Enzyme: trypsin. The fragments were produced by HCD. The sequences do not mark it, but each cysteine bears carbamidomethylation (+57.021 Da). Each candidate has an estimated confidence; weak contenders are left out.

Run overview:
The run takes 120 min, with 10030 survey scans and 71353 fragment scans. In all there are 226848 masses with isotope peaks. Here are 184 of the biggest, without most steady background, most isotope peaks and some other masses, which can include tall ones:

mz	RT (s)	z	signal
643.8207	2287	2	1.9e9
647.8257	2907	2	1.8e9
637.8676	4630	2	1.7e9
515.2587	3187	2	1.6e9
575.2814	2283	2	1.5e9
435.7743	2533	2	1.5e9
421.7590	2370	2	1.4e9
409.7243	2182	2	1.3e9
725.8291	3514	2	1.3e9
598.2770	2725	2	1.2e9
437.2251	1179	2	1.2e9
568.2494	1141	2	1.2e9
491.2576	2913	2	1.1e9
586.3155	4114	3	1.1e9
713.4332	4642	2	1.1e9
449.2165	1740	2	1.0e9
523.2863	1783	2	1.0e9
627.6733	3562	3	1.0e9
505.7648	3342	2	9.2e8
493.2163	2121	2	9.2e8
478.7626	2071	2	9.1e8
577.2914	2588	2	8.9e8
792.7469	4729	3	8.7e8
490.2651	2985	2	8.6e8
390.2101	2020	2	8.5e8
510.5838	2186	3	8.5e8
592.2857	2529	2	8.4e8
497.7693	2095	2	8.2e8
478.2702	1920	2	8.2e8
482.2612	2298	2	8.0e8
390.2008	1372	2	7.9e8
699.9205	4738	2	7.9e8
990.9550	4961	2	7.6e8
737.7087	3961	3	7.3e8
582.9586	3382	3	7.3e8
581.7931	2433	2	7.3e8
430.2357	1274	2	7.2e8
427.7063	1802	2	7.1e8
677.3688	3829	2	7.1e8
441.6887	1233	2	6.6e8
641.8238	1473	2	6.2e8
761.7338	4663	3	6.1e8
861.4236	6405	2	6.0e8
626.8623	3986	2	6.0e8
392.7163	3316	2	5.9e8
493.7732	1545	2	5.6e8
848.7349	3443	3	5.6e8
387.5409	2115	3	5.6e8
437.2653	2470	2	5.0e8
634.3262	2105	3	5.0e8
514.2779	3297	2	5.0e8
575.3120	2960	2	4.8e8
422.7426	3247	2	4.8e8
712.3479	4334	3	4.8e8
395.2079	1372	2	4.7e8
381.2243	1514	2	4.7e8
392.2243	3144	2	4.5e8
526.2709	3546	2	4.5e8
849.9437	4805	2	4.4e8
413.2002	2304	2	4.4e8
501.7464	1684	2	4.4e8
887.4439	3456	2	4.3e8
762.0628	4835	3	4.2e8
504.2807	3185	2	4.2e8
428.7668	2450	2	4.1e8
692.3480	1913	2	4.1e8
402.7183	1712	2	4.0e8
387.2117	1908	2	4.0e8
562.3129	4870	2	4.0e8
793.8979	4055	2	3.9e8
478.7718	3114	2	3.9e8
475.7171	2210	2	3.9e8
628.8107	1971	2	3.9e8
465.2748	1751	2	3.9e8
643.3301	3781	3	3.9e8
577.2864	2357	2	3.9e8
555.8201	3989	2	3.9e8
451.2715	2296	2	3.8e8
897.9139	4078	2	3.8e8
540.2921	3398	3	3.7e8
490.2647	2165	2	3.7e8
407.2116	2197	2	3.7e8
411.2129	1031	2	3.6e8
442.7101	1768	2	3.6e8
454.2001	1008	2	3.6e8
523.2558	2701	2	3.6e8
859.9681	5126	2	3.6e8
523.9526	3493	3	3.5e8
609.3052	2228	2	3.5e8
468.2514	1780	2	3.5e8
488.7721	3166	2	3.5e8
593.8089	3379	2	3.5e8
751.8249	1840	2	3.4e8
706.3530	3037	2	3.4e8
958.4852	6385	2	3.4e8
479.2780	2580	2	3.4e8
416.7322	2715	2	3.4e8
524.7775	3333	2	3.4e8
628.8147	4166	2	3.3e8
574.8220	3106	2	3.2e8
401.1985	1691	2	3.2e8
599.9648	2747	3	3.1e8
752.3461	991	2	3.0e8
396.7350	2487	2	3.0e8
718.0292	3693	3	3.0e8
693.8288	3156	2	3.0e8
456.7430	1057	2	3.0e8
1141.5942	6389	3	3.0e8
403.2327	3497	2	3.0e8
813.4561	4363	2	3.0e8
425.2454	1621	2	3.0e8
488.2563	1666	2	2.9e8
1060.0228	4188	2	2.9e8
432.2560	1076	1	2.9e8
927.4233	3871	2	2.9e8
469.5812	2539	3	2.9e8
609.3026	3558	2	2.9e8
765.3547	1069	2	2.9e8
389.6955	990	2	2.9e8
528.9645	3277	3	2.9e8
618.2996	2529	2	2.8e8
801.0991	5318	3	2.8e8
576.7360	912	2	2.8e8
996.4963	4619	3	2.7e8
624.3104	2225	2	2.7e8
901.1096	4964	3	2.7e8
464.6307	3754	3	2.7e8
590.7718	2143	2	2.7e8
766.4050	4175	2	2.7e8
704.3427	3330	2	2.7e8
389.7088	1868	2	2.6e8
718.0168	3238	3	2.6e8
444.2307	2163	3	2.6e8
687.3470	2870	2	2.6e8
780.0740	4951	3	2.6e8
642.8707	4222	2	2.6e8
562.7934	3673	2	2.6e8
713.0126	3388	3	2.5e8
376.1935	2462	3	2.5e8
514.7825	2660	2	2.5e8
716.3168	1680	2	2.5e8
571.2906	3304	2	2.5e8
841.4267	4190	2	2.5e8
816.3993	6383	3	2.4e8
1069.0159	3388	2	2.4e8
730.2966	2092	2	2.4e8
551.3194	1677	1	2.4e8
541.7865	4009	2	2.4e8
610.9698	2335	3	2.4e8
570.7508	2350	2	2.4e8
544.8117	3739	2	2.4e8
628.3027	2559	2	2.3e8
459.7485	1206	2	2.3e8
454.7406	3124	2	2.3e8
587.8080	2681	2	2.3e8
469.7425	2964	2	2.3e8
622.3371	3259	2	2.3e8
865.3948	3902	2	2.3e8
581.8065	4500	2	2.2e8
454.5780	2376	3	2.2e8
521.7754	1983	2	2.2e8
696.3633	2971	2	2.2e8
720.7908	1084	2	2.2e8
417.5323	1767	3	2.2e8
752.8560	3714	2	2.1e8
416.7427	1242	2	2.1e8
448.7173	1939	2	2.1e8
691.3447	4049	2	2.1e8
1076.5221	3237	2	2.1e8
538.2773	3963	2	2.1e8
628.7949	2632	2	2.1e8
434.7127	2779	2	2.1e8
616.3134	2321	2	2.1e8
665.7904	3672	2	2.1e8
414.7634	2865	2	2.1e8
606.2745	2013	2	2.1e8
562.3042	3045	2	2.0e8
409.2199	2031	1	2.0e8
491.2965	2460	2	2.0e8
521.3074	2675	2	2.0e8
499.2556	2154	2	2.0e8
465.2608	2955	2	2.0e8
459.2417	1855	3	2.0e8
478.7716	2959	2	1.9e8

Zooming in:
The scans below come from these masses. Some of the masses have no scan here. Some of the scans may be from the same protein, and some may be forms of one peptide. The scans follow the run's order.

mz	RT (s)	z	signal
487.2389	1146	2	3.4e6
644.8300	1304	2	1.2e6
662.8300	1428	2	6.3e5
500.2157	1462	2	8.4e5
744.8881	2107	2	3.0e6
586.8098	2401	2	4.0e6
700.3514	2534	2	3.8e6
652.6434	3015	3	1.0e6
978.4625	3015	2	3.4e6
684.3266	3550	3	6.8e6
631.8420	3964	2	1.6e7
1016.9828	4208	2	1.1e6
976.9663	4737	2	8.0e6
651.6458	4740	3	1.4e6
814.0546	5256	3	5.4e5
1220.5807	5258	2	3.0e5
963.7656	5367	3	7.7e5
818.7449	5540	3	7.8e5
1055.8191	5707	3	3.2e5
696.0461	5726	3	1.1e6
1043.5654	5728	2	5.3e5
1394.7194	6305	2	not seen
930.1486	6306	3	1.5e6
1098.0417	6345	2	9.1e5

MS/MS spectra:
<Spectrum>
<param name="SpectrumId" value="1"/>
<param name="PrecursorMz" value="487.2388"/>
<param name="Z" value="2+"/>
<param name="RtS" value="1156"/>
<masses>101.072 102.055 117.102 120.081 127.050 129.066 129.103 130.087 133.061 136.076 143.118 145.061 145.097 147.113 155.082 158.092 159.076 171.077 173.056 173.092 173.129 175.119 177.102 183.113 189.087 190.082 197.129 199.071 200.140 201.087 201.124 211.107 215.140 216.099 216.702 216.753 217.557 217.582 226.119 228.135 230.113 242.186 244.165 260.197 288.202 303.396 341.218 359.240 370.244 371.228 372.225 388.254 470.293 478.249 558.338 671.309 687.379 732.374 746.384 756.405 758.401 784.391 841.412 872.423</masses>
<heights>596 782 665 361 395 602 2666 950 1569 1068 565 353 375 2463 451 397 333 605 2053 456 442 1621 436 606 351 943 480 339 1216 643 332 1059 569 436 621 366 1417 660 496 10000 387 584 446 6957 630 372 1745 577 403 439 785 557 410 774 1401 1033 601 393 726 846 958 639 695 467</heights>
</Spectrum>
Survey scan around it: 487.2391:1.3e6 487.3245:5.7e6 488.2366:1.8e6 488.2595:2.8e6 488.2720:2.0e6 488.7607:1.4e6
Peak identities: 133.061 (y1) | 173.056 (y2-NH3) | 190.082 (y2) | 199.071 (b2-NH3) | 216.099 (b2) | 671.309 (b6) | 784.391 (b7) | 841.412 (b8) | 872.423 (y8)
Possible sequences:
* TNDRPSIGN (75%)

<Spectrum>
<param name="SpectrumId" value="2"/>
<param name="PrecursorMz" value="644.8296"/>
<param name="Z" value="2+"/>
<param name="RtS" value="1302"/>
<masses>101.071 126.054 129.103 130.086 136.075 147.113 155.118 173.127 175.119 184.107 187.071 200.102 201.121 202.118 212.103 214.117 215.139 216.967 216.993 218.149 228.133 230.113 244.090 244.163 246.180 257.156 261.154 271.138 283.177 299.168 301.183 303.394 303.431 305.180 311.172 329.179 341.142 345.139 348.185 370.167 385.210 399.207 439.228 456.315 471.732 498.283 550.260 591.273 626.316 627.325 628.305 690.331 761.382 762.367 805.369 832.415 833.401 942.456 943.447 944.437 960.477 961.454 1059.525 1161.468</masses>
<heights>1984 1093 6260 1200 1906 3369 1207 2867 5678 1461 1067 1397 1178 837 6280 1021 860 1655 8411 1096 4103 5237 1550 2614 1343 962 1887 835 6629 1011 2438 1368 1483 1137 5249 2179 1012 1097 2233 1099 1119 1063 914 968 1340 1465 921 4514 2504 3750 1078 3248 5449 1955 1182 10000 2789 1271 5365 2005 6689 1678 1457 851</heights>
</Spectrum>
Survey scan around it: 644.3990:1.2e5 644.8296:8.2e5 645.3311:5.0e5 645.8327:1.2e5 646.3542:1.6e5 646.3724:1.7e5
Peak identities: 101.071 (a2) | 129.103 (y1-H2O) | 130.086 (y1-NH3) | 147.113 (y1) | 173.127 (int TV-CO) | 200.102 (int QA) | 201.121 (int TV) | 202.118 (a3) | 212.103 (b3-H2O) | 214.117 (int VN) | 228.133 (int VQ) | 230.113 (b3) | 261.154 (y2) | 271.138 (int QAA) | 311.172 (b4-H2O) | 329.179 (b4) | 348.185 (y3) | 439.228 (b5-H2O) | 471.732 (y9-H2O^2) | 591.273 (y5) | 690.331 (y6) | 761.382 (y7) | 832.415 (y8) | 942.456 (y9-H2O) | 943.447 (y9-NH3) | 960.477 (y9) | 1059.525 (y10)
Possible sequences:
* AGTVQAAVNESNK (99%)

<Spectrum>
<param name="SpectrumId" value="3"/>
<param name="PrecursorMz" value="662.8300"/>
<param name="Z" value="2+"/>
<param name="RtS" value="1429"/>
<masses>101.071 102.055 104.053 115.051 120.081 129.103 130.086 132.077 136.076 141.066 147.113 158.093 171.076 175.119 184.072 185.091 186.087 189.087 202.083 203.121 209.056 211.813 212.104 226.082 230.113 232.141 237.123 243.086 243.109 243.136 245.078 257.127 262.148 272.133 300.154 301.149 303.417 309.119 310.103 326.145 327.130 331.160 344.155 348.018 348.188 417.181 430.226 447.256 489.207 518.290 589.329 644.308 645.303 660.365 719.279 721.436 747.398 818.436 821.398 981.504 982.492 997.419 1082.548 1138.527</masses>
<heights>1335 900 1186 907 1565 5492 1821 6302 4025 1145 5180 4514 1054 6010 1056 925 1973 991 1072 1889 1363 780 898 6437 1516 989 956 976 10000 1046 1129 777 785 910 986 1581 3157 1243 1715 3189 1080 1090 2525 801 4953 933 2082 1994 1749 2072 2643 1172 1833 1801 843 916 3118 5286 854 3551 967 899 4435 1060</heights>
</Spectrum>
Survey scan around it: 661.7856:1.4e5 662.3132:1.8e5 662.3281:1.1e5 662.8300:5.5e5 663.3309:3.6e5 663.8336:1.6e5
Peak identities: 101.071 (imm. Q) | 129.103 (y1-H2O) | 130.086 (y1-NH3) | 136.076 (imm. Y) | 147.113 (y1) | 184.072 (int NS-H2O) | 202.083 (int NS) | 212.104 (int QT-H2O) | 226.082 (b2-NH3) | 230.113 (int QT) | 243.109 (b2) | 301.149 (int VNS) | 326.145 (b3-H2O) | 327.130 (b3-NH3) | 331.160 (y3-NH3) | 344.155 (b3) | 348.188 (y3) | 430.226 (y4-NH3) | 447.256 (y4) | 489.207 (b4-H2O) | 518.290 (y5) | 589.329 (y6) | 660.365 (y7) | 747.398 (y8) | 818.436 (y9) | 981.504 (y10) | 1082.548 (y11)
Possible sequences:
* NQTYASAAAVNSK (99%)

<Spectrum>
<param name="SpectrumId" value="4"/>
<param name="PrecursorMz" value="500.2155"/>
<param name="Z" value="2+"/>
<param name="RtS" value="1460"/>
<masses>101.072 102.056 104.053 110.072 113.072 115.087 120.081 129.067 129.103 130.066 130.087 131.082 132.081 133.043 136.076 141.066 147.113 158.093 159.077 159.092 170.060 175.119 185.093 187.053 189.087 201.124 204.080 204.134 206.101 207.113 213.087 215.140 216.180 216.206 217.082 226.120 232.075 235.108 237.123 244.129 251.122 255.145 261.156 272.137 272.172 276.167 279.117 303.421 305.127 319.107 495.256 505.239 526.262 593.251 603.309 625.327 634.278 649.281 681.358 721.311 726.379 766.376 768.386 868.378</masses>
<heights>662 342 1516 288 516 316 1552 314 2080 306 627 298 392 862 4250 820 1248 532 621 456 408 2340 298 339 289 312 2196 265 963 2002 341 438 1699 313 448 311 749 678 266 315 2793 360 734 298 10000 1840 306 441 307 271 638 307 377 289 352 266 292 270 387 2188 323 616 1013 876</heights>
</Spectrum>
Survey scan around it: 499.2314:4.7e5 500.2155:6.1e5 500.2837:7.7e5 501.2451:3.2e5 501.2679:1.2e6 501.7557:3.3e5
Peak identities: 102.056 (imm. E) | 104.053 (imm. M) | 120.081 (imm. F) | 158.093 (y1-NH3) | 175.119 (y1) | 251.122 (a2) | 276.167 (y2) | 279.117 (b2) | 505.239 (y4) | 634.278 (y5) | 721.311 (y6) | 868.378 (y7)
Possible sequences:
* MFSENDTR (99%)

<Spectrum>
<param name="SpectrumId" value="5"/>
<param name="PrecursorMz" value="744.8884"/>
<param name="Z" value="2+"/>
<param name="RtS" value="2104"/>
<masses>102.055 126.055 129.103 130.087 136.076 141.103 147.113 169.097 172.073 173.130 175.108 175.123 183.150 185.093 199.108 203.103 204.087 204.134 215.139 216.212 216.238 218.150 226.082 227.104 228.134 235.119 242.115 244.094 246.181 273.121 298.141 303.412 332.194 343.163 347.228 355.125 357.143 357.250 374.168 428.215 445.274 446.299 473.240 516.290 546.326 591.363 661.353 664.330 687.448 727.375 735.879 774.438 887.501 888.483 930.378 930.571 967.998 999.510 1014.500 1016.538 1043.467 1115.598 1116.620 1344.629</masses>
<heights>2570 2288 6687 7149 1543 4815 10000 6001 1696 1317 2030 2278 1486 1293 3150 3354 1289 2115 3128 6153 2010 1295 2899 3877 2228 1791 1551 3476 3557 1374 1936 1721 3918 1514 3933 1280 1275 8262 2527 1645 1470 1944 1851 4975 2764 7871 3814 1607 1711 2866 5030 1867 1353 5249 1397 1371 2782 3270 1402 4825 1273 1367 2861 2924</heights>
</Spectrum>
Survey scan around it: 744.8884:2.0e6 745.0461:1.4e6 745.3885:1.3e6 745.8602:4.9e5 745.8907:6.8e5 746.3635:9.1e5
Peak identities: 102.055 (a1) | 129.103 (y1-H2O) | 130.087 (y1-NH3) | 147.113 (y1) | 226.082 (b2-H2O) | 244.094 (b2) | 246.181 (y2) | 347.228 (y3) | 355.125 (b3-H2O) | 446.299 (y4) | 687.448 (y7) | 735.879 (parent-H2O^2) | 930.378 (b9) | 930.571 (y9) | 1043.467 (b10) | 1116.620 (y11)
Possible sequences:
* ENEGEDKGAIVTVK (90%)

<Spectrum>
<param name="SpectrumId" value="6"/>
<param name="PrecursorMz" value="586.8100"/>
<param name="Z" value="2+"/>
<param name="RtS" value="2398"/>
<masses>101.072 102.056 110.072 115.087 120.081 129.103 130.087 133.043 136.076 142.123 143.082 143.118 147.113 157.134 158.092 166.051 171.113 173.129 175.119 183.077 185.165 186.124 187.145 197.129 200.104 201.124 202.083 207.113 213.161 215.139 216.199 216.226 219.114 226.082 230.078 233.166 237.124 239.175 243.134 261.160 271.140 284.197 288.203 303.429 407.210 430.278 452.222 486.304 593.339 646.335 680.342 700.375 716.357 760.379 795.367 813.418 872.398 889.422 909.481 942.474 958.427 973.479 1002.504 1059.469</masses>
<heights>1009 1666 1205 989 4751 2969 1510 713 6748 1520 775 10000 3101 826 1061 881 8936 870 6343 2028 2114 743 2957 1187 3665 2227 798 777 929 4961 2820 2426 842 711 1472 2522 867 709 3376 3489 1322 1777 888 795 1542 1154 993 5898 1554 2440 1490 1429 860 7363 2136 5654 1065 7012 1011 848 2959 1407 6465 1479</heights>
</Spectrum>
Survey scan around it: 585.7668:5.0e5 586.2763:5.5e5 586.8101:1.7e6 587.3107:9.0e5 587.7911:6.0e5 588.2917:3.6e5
Peak identities: 102.056 (imm. E) | 133.043 (imm. C(cam)) | 143.118 (a2) | 158.092 (y1-NH3) | 171.113 (b2) | 175.119 (y1) | 284.197 (b3) | 288.203 (y2) | 486.304 (y4) | 646.335 (y5) | 760.379 (y6) | 872.398 (y7-NH3) | 889.422 (y7) | 1002.504 (y8)
Possible sequences:
* AVLENCPTLR (99%)

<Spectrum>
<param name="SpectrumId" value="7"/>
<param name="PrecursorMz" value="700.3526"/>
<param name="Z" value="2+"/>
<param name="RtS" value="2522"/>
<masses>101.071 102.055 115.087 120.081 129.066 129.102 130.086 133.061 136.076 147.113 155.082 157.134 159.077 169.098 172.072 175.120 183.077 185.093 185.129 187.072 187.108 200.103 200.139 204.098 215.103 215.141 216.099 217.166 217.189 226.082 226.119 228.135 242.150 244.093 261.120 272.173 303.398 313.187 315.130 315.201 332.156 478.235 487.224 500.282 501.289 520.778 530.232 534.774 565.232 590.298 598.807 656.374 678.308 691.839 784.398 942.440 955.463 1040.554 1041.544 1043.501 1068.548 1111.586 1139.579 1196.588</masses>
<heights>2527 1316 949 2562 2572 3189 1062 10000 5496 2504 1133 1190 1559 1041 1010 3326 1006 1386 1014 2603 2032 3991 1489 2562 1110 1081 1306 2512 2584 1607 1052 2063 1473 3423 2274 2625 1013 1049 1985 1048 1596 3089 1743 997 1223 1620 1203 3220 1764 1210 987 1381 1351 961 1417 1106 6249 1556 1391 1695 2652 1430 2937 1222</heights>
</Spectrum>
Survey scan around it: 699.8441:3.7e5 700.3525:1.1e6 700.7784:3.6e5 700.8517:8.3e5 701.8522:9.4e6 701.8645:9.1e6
Peak identities: 133.061 (y1) | 187.072 (y2-NH3) | 200.103 (int AGA) | 204.098 (y2) | 216.099 (b2) | 242.150 (int LAG) | 244.093 (y3-NH3) | 261.120 (y3) | 313.187 (int LAGA) | 315.130 (y4-NH3) | 332.156 (y4) | 478.235 (b9^2) | 487.224 (b4) | 534.774 (b10^2) | 590.298 (b12-NH3^2) | 598.807 (b12^2) | 691.839 (parent-NH3^2) | 784.398 (b7) | 955.463 (b9) | 1040.554 (a10) | 1068.548 (b10) | 1111.586 (a11) | 1139.579 (b11) | 1196.588 (b12)
Possible sequences:
* TNDRPSIGNLAGAN (99%)

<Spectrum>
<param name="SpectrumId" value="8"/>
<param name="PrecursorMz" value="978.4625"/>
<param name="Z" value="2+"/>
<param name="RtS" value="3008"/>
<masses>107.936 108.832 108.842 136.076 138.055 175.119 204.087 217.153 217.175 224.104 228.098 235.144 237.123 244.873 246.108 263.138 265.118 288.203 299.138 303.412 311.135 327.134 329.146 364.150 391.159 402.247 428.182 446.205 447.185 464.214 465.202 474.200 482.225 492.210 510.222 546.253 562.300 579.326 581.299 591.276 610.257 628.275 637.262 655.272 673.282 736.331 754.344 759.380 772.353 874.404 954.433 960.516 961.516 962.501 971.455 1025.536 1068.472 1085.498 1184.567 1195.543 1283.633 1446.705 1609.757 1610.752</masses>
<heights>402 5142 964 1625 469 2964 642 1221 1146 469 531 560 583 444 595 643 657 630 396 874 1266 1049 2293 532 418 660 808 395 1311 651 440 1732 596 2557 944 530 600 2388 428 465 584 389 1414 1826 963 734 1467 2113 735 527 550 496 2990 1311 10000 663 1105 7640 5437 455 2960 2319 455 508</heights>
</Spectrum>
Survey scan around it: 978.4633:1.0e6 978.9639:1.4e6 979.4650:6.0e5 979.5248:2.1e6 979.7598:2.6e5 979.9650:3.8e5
Peak identities: 136.076 (imm. Y) | 175.119 (y1) | 228.098 (b3-H2O) | 235.144 (int YV-CO) | 237.123 (int TY-CO) | 246.108 (b3) | 263.138 (int YV) | 265.118 (int TY) | 288.203 (y2) | 299.138 (int YY-CO) | 327.134 (int YY) | 329.146 (b4-H2O) | 402.247 (y3) | 428.182 (int TYY) | 482.225 (a5) | 492.210 (b5-H2O) | 510.222 (b5) | 655.272 (b6-H2O) | 673.282 (b6) | 754.344 (b7-H2O) | 759.380 (y6) | 772.353 (b7) | 874.404 (y7) | 954.433 (y8-NH3) | 971.455 (y8) | 1068.472 (y9-NH3) | 1085.498 (y9) | 1184.567 (y10) | 1283.633 (y11) | 1446.705 (y12) | 1609.757 (y13) | 1610.752 (y13 13C)
Possible sequences:
* SGTTYYVVNPDNNENLR (99%)

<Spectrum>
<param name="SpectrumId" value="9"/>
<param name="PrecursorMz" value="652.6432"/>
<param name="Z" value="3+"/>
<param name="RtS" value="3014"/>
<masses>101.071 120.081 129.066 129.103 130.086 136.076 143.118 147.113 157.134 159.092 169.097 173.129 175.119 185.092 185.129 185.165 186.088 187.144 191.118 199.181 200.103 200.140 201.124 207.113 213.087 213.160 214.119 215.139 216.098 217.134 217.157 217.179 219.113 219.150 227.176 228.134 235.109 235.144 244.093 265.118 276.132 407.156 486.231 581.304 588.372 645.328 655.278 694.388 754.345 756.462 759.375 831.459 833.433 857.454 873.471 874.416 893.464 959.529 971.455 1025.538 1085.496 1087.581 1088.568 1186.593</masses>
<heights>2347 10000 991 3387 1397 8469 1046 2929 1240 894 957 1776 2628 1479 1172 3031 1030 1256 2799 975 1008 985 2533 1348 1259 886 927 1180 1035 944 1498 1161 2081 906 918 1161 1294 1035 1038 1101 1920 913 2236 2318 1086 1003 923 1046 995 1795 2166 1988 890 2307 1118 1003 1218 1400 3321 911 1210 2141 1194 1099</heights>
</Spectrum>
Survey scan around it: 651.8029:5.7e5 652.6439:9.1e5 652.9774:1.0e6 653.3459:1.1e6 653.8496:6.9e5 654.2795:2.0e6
Same neutral mass as scan 8, in a different charge state and at about the same time. The peaks in common include scan 8's y1, y6, y8 and y9.
Peak identities: 136.076 (imm. Y) | 175.119 (y1) | 486.231 (y8^2) | 645.328 (y5) | 655.278 (b6-H2O) | 754.345 (b7-H2O) | 759.375 (y6) | 971.455 (y8) | 1085.496 (y9)
Possible sequences:
* SGTTYYVVNPDNNENLR (90%)

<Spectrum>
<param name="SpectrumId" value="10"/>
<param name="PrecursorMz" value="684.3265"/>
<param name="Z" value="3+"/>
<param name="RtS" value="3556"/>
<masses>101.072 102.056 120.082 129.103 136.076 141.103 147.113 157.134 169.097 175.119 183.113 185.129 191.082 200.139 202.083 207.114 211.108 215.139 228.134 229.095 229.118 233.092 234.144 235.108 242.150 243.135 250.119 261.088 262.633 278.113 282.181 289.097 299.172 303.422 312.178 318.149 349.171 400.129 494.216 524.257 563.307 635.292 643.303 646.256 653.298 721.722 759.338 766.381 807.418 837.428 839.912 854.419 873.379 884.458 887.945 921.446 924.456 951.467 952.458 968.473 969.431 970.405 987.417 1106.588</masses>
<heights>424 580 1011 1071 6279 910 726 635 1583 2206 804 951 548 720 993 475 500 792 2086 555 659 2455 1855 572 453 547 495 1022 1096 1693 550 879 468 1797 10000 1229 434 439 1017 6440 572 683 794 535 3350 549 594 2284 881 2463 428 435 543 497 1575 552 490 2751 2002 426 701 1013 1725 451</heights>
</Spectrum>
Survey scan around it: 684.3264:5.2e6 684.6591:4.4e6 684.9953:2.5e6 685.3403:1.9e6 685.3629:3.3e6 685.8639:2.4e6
Peak identities: 102.056 (imm. E) | 157.134 (int AL-CO) | 175.119 (y1) | 185.129 (int AL) | 200.139 (a2) | 211.108 (b2-NH3) | 215.139 (int Q(+0.98)L-CO) | 228.134 (b2) | 229.095 (int NN) | 243.135 (int Q(+0.98)L) | 262.633 (y4^2) | 299.172 (int LNA) | 312.178 (y2) | 318.149 (y5-H2O^2) | 524.257 (y4) | 635.292 (y5-H2O) | 646.256 (b5) | 653.298 (y5) | 759.338 (b6) | 766.381 (y6) | 837.428 (y7) | 873.379 (b7) | 951.467 (y8) | 969.431 (y16^2) | 970.405 (b8-NH3) | 987.417 (b8)
Possible sequences:
* LNECQ(+0.98)LNNLNALEPDHR (40%)
* LN(+0.98)ECQLNNLNALEPDHR (25%)
* LNECQLN(+0.98)NLNALEPDHR (20%)
* LNECQLNN(+0.98)LNALEPDHR (5%)
Too few site-determining ions to place the modification firmly.

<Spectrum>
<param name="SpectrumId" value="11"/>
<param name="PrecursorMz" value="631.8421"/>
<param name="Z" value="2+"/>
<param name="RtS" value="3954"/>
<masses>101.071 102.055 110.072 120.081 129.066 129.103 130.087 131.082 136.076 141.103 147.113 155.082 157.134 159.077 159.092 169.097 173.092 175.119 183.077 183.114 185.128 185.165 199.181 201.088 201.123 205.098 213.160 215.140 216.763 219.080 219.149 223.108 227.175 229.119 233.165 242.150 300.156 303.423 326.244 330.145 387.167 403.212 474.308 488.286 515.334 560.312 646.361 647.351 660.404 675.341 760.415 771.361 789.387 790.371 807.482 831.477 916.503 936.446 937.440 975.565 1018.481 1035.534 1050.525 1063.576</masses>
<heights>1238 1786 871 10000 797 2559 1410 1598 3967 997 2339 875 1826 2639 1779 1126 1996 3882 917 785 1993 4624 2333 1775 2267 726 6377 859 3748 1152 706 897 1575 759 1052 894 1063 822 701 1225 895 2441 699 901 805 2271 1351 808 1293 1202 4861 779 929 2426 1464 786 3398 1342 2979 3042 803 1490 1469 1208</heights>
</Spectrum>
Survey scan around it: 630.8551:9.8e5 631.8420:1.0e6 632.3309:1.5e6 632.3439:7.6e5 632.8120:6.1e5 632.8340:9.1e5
Peak identities: 102.055 (imm. E) | 120.081 (imm. F) | 131.082 (a2) | 159.077 (b2) | 175.119 (y1) | 474.308 (y4) | 488.286 (y9^2) | 660.404 (y6) | 771.361 (b8-H2O) | 789.387 (b8) | 807.482 (y7) | 975.565 (y9)
Possible sequences:
* SAEPAFSVLVSR (99%)
Likely interfering peptide: EAFGVNMQIVR, charge 2, m/z 632.33; its peaks: 201.088 (b2) | 515.334 (y4) | 760.415 (y6) | 916.503 (y8) | 1063.576 (y9)

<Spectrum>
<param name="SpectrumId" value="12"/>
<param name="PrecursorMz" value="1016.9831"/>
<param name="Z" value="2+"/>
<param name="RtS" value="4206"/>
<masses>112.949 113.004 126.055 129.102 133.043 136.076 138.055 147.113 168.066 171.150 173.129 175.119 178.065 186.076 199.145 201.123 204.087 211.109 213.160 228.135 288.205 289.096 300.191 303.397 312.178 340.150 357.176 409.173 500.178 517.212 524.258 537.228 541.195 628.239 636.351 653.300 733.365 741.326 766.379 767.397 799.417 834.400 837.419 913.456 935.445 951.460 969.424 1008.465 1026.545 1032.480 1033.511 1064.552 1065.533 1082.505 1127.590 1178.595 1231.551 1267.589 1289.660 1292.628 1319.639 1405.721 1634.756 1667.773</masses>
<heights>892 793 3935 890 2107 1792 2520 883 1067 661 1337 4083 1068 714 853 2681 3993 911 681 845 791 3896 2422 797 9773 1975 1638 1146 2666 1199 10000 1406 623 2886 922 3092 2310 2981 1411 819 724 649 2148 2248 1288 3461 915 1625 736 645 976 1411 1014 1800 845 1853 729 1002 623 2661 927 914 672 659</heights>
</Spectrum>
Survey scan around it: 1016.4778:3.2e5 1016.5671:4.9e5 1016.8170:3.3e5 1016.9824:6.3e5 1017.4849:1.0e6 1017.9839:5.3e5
Peak identities: no ion series assigned
Possible sequences: not identified

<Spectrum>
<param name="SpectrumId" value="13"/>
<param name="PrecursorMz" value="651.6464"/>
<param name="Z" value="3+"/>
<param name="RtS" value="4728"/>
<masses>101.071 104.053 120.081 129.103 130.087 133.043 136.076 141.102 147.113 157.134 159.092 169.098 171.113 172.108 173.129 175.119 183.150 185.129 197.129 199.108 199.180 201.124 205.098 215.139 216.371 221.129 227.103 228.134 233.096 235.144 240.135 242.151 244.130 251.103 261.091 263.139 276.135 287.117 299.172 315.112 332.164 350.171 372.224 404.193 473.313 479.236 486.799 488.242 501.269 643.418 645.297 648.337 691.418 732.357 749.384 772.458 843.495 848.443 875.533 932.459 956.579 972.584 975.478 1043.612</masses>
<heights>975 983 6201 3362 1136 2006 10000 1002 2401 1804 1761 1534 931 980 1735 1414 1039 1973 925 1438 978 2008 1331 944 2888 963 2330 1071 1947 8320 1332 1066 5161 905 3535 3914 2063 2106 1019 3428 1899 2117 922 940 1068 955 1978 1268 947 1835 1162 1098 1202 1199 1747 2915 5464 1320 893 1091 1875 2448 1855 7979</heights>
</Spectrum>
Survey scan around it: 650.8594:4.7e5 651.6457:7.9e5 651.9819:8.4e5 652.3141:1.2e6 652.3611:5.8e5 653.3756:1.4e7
Peak identities: 101.071 (a2) | 120.081 (imm. F) | 133.043 (imm. C(cam)) | 227.103 (y2-NH3) | 242.151 (b3) | 244.130 (y2) | 276.135 (int GFA) | 299.172 (b4) | 315.112 (int PGC) | 372.224 (y3) | 479.236 (y8-H2O^2) | 488.242 (y8^2) | 501.269 (y4) | 645.297 (y11^2) | 648.337 (y5) | 732.357 (y6-NH3) | 749.384 (y6) | 975.478 (y8)
Possible sequences:
* GAIGFAFPGCPETFEKPQ (99%)

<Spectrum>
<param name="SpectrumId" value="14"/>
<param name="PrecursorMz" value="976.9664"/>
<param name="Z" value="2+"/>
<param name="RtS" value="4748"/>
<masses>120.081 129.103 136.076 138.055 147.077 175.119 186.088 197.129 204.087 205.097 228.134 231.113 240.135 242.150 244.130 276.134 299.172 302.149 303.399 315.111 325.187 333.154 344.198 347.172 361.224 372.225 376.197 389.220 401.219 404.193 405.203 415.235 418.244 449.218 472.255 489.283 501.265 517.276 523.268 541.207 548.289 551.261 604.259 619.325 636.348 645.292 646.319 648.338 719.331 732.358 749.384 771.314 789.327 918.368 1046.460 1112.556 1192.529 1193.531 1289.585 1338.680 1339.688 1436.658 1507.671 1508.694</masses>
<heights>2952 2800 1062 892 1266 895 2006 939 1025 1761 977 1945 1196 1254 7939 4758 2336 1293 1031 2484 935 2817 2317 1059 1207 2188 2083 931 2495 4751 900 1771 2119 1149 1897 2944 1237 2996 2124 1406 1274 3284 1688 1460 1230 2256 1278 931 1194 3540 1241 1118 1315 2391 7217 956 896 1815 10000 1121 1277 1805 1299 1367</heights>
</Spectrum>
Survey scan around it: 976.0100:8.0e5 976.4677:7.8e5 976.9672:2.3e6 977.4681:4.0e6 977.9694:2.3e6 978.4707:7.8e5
The same neutral mass as scan 13, in a different charge state and at about the same time. Shared peaks include that scan's b3, b4, y2, y3, y4, y5, y6 and y11^2.
Peak identities: 120.081 (imm. F) | 147.077 (y1) | 242.150 (b3) | 244.130 (y2) | 276.134 (int GFA) | 299.172 (b4) | 302.149 (int FPG) | 315.111 (int PGC) | 372.225 (y3) | 389.220 (int AIGF) | 489.283 (a6) | 501.265 (y4) | 517.276 (b6) | 541.207 (int PGCPE) | 604.259 (int PETFE) | 645.292 (y11^2) | 648.338 (y5) | 732.358 (y6-NH3) | 749.384 (y6) | 1192.529 (y10) | 1289.585 (y11) | 1436.658 (y12)
Possible sequences:
* GAIGFAFPGCPETFEKPQ (99%)

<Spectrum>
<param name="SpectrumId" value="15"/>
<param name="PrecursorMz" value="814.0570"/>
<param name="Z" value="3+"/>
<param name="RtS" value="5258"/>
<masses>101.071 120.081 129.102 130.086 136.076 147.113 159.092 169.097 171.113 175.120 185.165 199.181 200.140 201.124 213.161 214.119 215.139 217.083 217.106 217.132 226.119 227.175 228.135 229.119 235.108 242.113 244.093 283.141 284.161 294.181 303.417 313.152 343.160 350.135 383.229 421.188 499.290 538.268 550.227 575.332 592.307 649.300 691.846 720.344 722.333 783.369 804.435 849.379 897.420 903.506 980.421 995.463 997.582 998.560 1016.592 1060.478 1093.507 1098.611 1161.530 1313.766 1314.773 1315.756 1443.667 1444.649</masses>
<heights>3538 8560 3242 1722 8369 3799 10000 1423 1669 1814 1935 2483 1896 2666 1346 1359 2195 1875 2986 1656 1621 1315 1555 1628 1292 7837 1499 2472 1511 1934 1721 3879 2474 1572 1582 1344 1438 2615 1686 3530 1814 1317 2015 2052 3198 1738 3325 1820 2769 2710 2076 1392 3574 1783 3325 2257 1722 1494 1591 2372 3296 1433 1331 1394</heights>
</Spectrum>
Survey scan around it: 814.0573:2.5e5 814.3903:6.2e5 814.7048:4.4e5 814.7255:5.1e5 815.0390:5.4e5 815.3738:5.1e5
Peak identities: 101.071 (imm. Q) | 120.081 (imm. F) | 129.102 (y1-H2O) | 130.086 (y1-NH3) | 136.076 (imm. Y) | 147.113 (y1) | 159.092 (imm. W) | 283.141 (int PGQ) | 284.161 (int PSV) | 294.181 (y2) | 383.229 (int PSVV) | 421.188 (int CIF) | 722.333 (y12^2) | 783.369 (y6) | 897.420 (y7) | 1060.478 (y8) | 1161.530 (y9) | 1443.667 (y12)
Possible sequences:
* ADWPSVVLEPGQTYNSECIFK (90%)

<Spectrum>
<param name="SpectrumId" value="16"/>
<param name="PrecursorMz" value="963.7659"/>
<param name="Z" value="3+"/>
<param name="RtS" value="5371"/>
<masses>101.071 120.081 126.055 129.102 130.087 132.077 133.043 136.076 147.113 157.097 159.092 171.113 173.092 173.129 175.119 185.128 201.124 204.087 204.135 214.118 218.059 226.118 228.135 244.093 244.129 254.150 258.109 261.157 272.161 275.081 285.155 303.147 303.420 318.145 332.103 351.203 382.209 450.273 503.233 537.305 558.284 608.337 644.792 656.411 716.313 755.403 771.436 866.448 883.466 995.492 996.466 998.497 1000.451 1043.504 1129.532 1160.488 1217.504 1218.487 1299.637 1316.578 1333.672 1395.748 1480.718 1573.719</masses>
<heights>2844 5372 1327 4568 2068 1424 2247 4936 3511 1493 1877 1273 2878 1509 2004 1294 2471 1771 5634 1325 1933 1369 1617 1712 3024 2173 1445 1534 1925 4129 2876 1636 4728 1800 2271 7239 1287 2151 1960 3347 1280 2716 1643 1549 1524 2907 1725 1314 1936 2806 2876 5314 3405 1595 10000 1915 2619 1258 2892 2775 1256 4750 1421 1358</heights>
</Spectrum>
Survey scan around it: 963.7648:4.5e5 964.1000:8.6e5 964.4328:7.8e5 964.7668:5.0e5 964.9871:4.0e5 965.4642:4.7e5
Peak identities: 101.071 (imm. Q) | 120.081 (imm. F) | 129.102 (a2) | 130.087 (y1-NH3) | 133.043 (imm. C(cam)) | 136.076 (imm. Y) | 147.113 (y1) | 157.097 (b2) | 171.113 (int GI) | 173.092 (int AT) | 204.135 (y2) | 214.118 (int VN) | 218.059 (int CG) | 244.093 (int DQ) | 275.081 (int NC) | 285.155 (b3) | 332.103 (int NCG) | 351.203 (y3) | 450.273 (y4) | 537.305 (y5) | 608.337 (y6) | 755.403 (y7) | 866.448 (y8-NH3) | 883.466 (y8) | 998.497 (y9) | 1000.451 (b9) | 1129.532 (y10) | 1160.488 (b10) | 1217.504 (b11) | 1299.637 (y12) | 1316.578 (b12) | 1573.719 (y14)
Possible sequences:
* VGQATEHNYCGVNCGIMDQFASVFGK (99%)

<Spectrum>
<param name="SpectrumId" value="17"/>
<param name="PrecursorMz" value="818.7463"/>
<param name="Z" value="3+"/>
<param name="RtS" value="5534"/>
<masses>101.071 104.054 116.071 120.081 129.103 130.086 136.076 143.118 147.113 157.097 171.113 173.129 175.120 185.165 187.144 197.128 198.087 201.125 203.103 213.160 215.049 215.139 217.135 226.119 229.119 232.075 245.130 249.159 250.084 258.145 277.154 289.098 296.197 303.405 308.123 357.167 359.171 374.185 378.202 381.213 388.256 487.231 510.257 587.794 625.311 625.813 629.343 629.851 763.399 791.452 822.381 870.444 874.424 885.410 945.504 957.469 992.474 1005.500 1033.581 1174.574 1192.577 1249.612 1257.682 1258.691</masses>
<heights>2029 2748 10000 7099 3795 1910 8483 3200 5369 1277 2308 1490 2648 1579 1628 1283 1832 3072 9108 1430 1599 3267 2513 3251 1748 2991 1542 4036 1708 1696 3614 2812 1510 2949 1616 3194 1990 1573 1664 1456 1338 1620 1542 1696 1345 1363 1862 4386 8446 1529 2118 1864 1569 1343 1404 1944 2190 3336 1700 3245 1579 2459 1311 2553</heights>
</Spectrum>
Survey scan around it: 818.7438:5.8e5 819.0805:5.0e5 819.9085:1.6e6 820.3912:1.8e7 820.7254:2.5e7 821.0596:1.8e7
Peak identities: 101.071 (imm. Q) | 120.081 (imm. F) | 129.103 (y1-H2O) | 130.086 (y1-NH3) | 136.076 (imm. Y) | 147.113 (y1) | 232.075 (b2) | 258.145 (int GIS) | 289.098 (b3) | 308.123 (int SGY) | 359.171 (int NPF) | 381.213 (y3) | 487.231 (int PFNQ) | 510.257 (y4) | 625.311 (y11^2) | 625.813 (y11^2 13C) | 763.399 (y7) | 822.381 (b8) | 874.424 (y8-NH3) | 1005.500 (y9) | 1249.612 (y11)
Possible sequences:
* ACGISGYLLGVNPFNQPGVEAYK (90%)

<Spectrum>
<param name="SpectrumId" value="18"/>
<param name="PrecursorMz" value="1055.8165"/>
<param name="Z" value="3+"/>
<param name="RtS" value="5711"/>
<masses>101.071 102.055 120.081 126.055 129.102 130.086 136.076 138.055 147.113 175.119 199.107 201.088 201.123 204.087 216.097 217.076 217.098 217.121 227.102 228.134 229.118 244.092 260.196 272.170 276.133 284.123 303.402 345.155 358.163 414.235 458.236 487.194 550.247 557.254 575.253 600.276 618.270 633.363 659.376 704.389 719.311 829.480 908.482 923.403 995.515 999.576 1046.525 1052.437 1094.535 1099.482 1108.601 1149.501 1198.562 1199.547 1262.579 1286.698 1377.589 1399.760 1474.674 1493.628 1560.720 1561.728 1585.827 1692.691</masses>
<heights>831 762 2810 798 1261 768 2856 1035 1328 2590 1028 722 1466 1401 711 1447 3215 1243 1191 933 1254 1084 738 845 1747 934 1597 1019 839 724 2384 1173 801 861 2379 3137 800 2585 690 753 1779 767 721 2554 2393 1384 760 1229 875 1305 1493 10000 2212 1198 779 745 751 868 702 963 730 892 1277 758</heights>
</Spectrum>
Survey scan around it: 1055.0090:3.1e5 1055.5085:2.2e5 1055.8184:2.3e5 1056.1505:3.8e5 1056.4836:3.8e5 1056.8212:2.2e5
Peak identities: 101.071 (imm. Q) | 102.055 (imm. E) | 120.081 (imm. F) | 136.076 (imm. Y) | 175.119 (y1) | 199.107 (int PE-CO) | 201.123 (int SI) | 216.097 (int QS) | 227.102 (int PE) | 229.118 (int ID) | 276.133 (int FQ) | 284.123 (int PEG) | 458.236 (y4) | 487.194 (b4) | 550.247 (b9^2) | 575.253 (y10^2) | 600.276 (b5) | 618.270 (y5) | 719.311 (y6) | 923.403 (y8) | 1052.437 (y9) | 1099.482 (b9) | 1149.501 (y10) | 1198.562 (b10) | 1262.579 (y11) | 1377.589 (y12) | 1560.720 (b13) | 1561.728 (b13 13C)
Possible sequences:
* YEGHIPCELVFQSIDDLPEGFTCPADR (99%)

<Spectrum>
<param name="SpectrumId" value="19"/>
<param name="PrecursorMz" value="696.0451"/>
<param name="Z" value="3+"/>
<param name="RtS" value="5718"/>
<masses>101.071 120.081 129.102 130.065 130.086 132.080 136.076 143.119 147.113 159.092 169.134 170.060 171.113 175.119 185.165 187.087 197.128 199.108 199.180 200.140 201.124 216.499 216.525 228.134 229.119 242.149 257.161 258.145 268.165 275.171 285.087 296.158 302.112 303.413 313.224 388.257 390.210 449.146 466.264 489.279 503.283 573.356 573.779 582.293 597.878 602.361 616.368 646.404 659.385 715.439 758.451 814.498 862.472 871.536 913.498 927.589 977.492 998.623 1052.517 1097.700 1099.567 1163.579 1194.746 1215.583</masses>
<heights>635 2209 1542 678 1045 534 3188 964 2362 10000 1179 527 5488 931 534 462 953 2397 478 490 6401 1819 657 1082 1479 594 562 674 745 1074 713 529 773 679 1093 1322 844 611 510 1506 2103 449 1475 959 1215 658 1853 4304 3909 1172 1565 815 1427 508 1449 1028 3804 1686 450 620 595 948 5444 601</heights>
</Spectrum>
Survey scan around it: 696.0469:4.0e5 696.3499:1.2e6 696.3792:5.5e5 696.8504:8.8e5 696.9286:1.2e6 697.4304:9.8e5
Peak identities: 136.076 (imm. Y) | 143.119 (a2) | 171.113 (b2) | 175.119 (y1) | 200.140 (a3) | 228.134 (b3) | 268.165 (int GIP) | 390.210 (y3) | 489.279 (y4) | 602.361 (y5) | 659.385 (y6) | 758.451 (y7) | 871.536 (y8) | 977.492 (b10-H2O) | 1052.517 (b11) | 1215.583 (b12)
Possible sequences:
* IGGIPVVDDEGYLVGIVTNR (99%)

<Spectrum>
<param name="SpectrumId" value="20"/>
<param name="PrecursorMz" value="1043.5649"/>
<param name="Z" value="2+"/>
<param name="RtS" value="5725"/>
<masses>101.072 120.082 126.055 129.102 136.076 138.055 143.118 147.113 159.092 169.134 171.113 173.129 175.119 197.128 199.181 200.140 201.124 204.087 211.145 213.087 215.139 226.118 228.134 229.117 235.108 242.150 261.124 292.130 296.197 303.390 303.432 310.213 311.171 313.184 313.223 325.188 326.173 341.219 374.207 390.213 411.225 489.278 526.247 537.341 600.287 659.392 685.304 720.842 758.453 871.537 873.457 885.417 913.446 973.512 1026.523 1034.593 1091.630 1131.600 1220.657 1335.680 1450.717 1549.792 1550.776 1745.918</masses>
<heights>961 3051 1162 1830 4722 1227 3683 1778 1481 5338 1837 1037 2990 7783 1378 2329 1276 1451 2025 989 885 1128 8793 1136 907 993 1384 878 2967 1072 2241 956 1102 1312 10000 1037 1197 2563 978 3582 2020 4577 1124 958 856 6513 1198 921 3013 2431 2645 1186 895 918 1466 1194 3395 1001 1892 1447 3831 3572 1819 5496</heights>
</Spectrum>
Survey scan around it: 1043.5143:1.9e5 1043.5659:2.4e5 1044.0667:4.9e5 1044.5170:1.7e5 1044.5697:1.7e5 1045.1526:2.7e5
The same neutral mass as scan 19, in a different charge state and at about the same time. Recurring here: scan 19's b2, b3, y1, y3, y4, y6, y7 and y8.
Peak identities: 136.076 (imm. Y) | 143.118 (a2) | 169.134 (int PV-CO) | 171.113 (b2) | 173.129 (int VT-CO) | 175.119 (y1) | 197.128 (int PV) | 200.140 (a3) | 201.124 (int VT) | 211.145 (int IP) | 228.134 (b3) | 296.197 (int PVV) | 310.213 (int IPV) | 313.223 (a4) | 325.188 (int GGIP) | 341.219 (b4) | 390.213 (y3) | 411.225 (int PVVD) | 489.278 (y4) | 537.341 (b6) | 659.392 (y6) | 758.453 (y7) | 871.537 (y8) | 873.457 (y16^2) | 1034.593 (y9) | 1091.630 (y10) | 1220.657 (y11) | 1335.680 (y12) | 1450.717 (y13) | 1549.792 (y14) | 1745.918 (y16)
Possible sequences:
* IGGIPVVDDEGYLVGIVTNR (99%)

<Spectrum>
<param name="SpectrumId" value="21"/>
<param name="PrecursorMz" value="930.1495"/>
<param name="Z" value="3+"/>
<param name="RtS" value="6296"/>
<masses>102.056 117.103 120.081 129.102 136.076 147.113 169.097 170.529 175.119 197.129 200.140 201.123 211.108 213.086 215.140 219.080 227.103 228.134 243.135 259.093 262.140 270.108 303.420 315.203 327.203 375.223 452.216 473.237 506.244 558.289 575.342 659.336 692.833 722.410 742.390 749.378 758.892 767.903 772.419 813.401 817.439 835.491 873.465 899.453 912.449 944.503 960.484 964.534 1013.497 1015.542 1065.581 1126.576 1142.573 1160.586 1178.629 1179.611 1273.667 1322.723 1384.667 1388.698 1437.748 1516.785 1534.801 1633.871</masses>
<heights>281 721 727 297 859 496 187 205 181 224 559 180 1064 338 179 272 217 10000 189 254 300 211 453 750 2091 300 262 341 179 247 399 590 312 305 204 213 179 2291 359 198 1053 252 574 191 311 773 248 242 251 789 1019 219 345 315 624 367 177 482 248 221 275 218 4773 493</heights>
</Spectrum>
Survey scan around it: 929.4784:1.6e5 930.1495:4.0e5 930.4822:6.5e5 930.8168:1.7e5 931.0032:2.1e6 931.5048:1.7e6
Peak identities: no ion series assigned
Possible sequences: unknown

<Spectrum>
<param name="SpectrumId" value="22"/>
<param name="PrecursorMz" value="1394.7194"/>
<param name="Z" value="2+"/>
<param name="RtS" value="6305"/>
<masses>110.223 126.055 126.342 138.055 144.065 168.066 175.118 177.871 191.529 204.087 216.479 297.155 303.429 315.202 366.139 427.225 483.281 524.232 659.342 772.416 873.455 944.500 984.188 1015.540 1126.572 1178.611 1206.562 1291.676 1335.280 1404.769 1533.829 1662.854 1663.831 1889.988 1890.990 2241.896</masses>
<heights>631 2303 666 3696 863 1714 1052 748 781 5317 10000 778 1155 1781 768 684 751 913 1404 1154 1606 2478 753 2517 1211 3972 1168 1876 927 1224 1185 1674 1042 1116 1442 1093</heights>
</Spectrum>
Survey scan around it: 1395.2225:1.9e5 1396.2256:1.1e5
Peak identities: no ion series assigned
Possible sequences: unassigned

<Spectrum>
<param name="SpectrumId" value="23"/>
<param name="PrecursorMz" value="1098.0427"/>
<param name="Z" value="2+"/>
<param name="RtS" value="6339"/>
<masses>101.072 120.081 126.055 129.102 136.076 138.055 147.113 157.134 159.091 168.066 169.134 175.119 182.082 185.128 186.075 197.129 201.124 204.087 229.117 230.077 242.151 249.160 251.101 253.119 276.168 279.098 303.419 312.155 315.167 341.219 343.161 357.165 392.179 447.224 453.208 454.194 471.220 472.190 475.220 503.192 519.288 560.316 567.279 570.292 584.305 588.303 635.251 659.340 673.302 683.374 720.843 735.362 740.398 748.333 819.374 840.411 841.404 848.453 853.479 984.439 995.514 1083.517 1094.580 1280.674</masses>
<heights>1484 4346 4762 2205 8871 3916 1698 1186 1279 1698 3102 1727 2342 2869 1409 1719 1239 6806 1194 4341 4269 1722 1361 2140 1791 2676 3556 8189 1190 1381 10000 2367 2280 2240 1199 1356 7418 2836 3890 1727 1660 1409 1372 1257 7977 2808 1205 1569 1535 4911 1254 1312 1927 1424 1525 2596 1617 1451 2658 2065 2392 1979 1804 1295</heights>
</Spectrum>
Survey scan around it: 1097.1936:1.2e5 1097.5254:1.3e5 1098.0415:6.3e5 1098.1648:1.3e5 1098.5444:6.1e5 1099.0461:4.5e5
Peak identities: 101.072 (imm. Q) | 136.076 (imm. Y) | 182.082 (y1) | 230.077 (b2) | 253.119 (y2) | 312.155 (int PVD) | 315.167 (a3) | 341.219 (int QIV) | 343.161 (b3) | 392.179 (int DYL) | 453.208 (b4-H2O) | 454.194 (b4-NH3) | 471.220 (b4) | 472.190 (int CPVD) | 475.220 (int PVDY) | 503.192 (int NDLC) | 567.279 (b5-NH3) | 584.305 (b5) | 588.303 (int PVDYL) | 659.340 (int PVDYLA) | 683.374 (b6) | 740.398 (b7) | 840.411 (y7) | 853.479 (b8)
Possible sequences:
* NDIQIVGINDLCPVDYLAY (99%)

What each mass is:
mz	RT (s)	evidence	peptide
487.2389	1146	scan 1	TNDRPSIGN (uncertain)
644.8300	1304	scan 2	AGTVQAAVNESNK
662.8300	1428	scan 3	NQTYASAAAVNSK
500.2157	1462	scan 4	MFSENDTR
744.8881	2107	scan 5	ENEGEDKGAIVTVK
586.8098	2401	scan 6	AVLENCPTLR
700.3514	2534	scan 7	TNDRPSIGNLAGAN
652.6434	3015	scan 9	SGTTYYVVNPDNNENLR
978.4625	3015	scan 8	SGTTYYVVNPDNNENLR
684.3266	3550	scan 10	LNECQ(+0.98)LNNLNALEPDHR (site uncertain)
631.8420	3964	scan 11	SAEPAFSVLVSR
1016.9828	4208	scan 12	unknown
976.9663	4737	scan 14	GAIGFAFPGCPETFEKPQ
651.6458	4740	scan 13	GAIGFAFPGCPETFEKPQ
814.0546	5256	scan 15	ADWPSVVLEPGQTYNSECIFK
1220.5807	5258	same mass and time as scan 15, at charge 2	ADWPSVVLEPGQTYNSECIFK
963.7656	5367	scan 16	VGQATEHNYCGVNCGIMDQFASVFGK
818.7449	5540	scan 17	ACGISGYLLGVNPFNQPGVEAYK
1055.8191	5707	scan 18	YEGHIPCELVFQSIDDLPEGFTCPADR
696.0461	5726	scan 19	IGGIPVVDDEGYLVGIVTNR
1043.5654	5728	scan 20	IGGIPVVDDEGYLVGIVTNR
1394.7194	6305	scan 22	unknown
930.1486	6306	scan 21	unknown
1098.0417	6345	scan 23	NDIQIVGINDLCPVDYLAY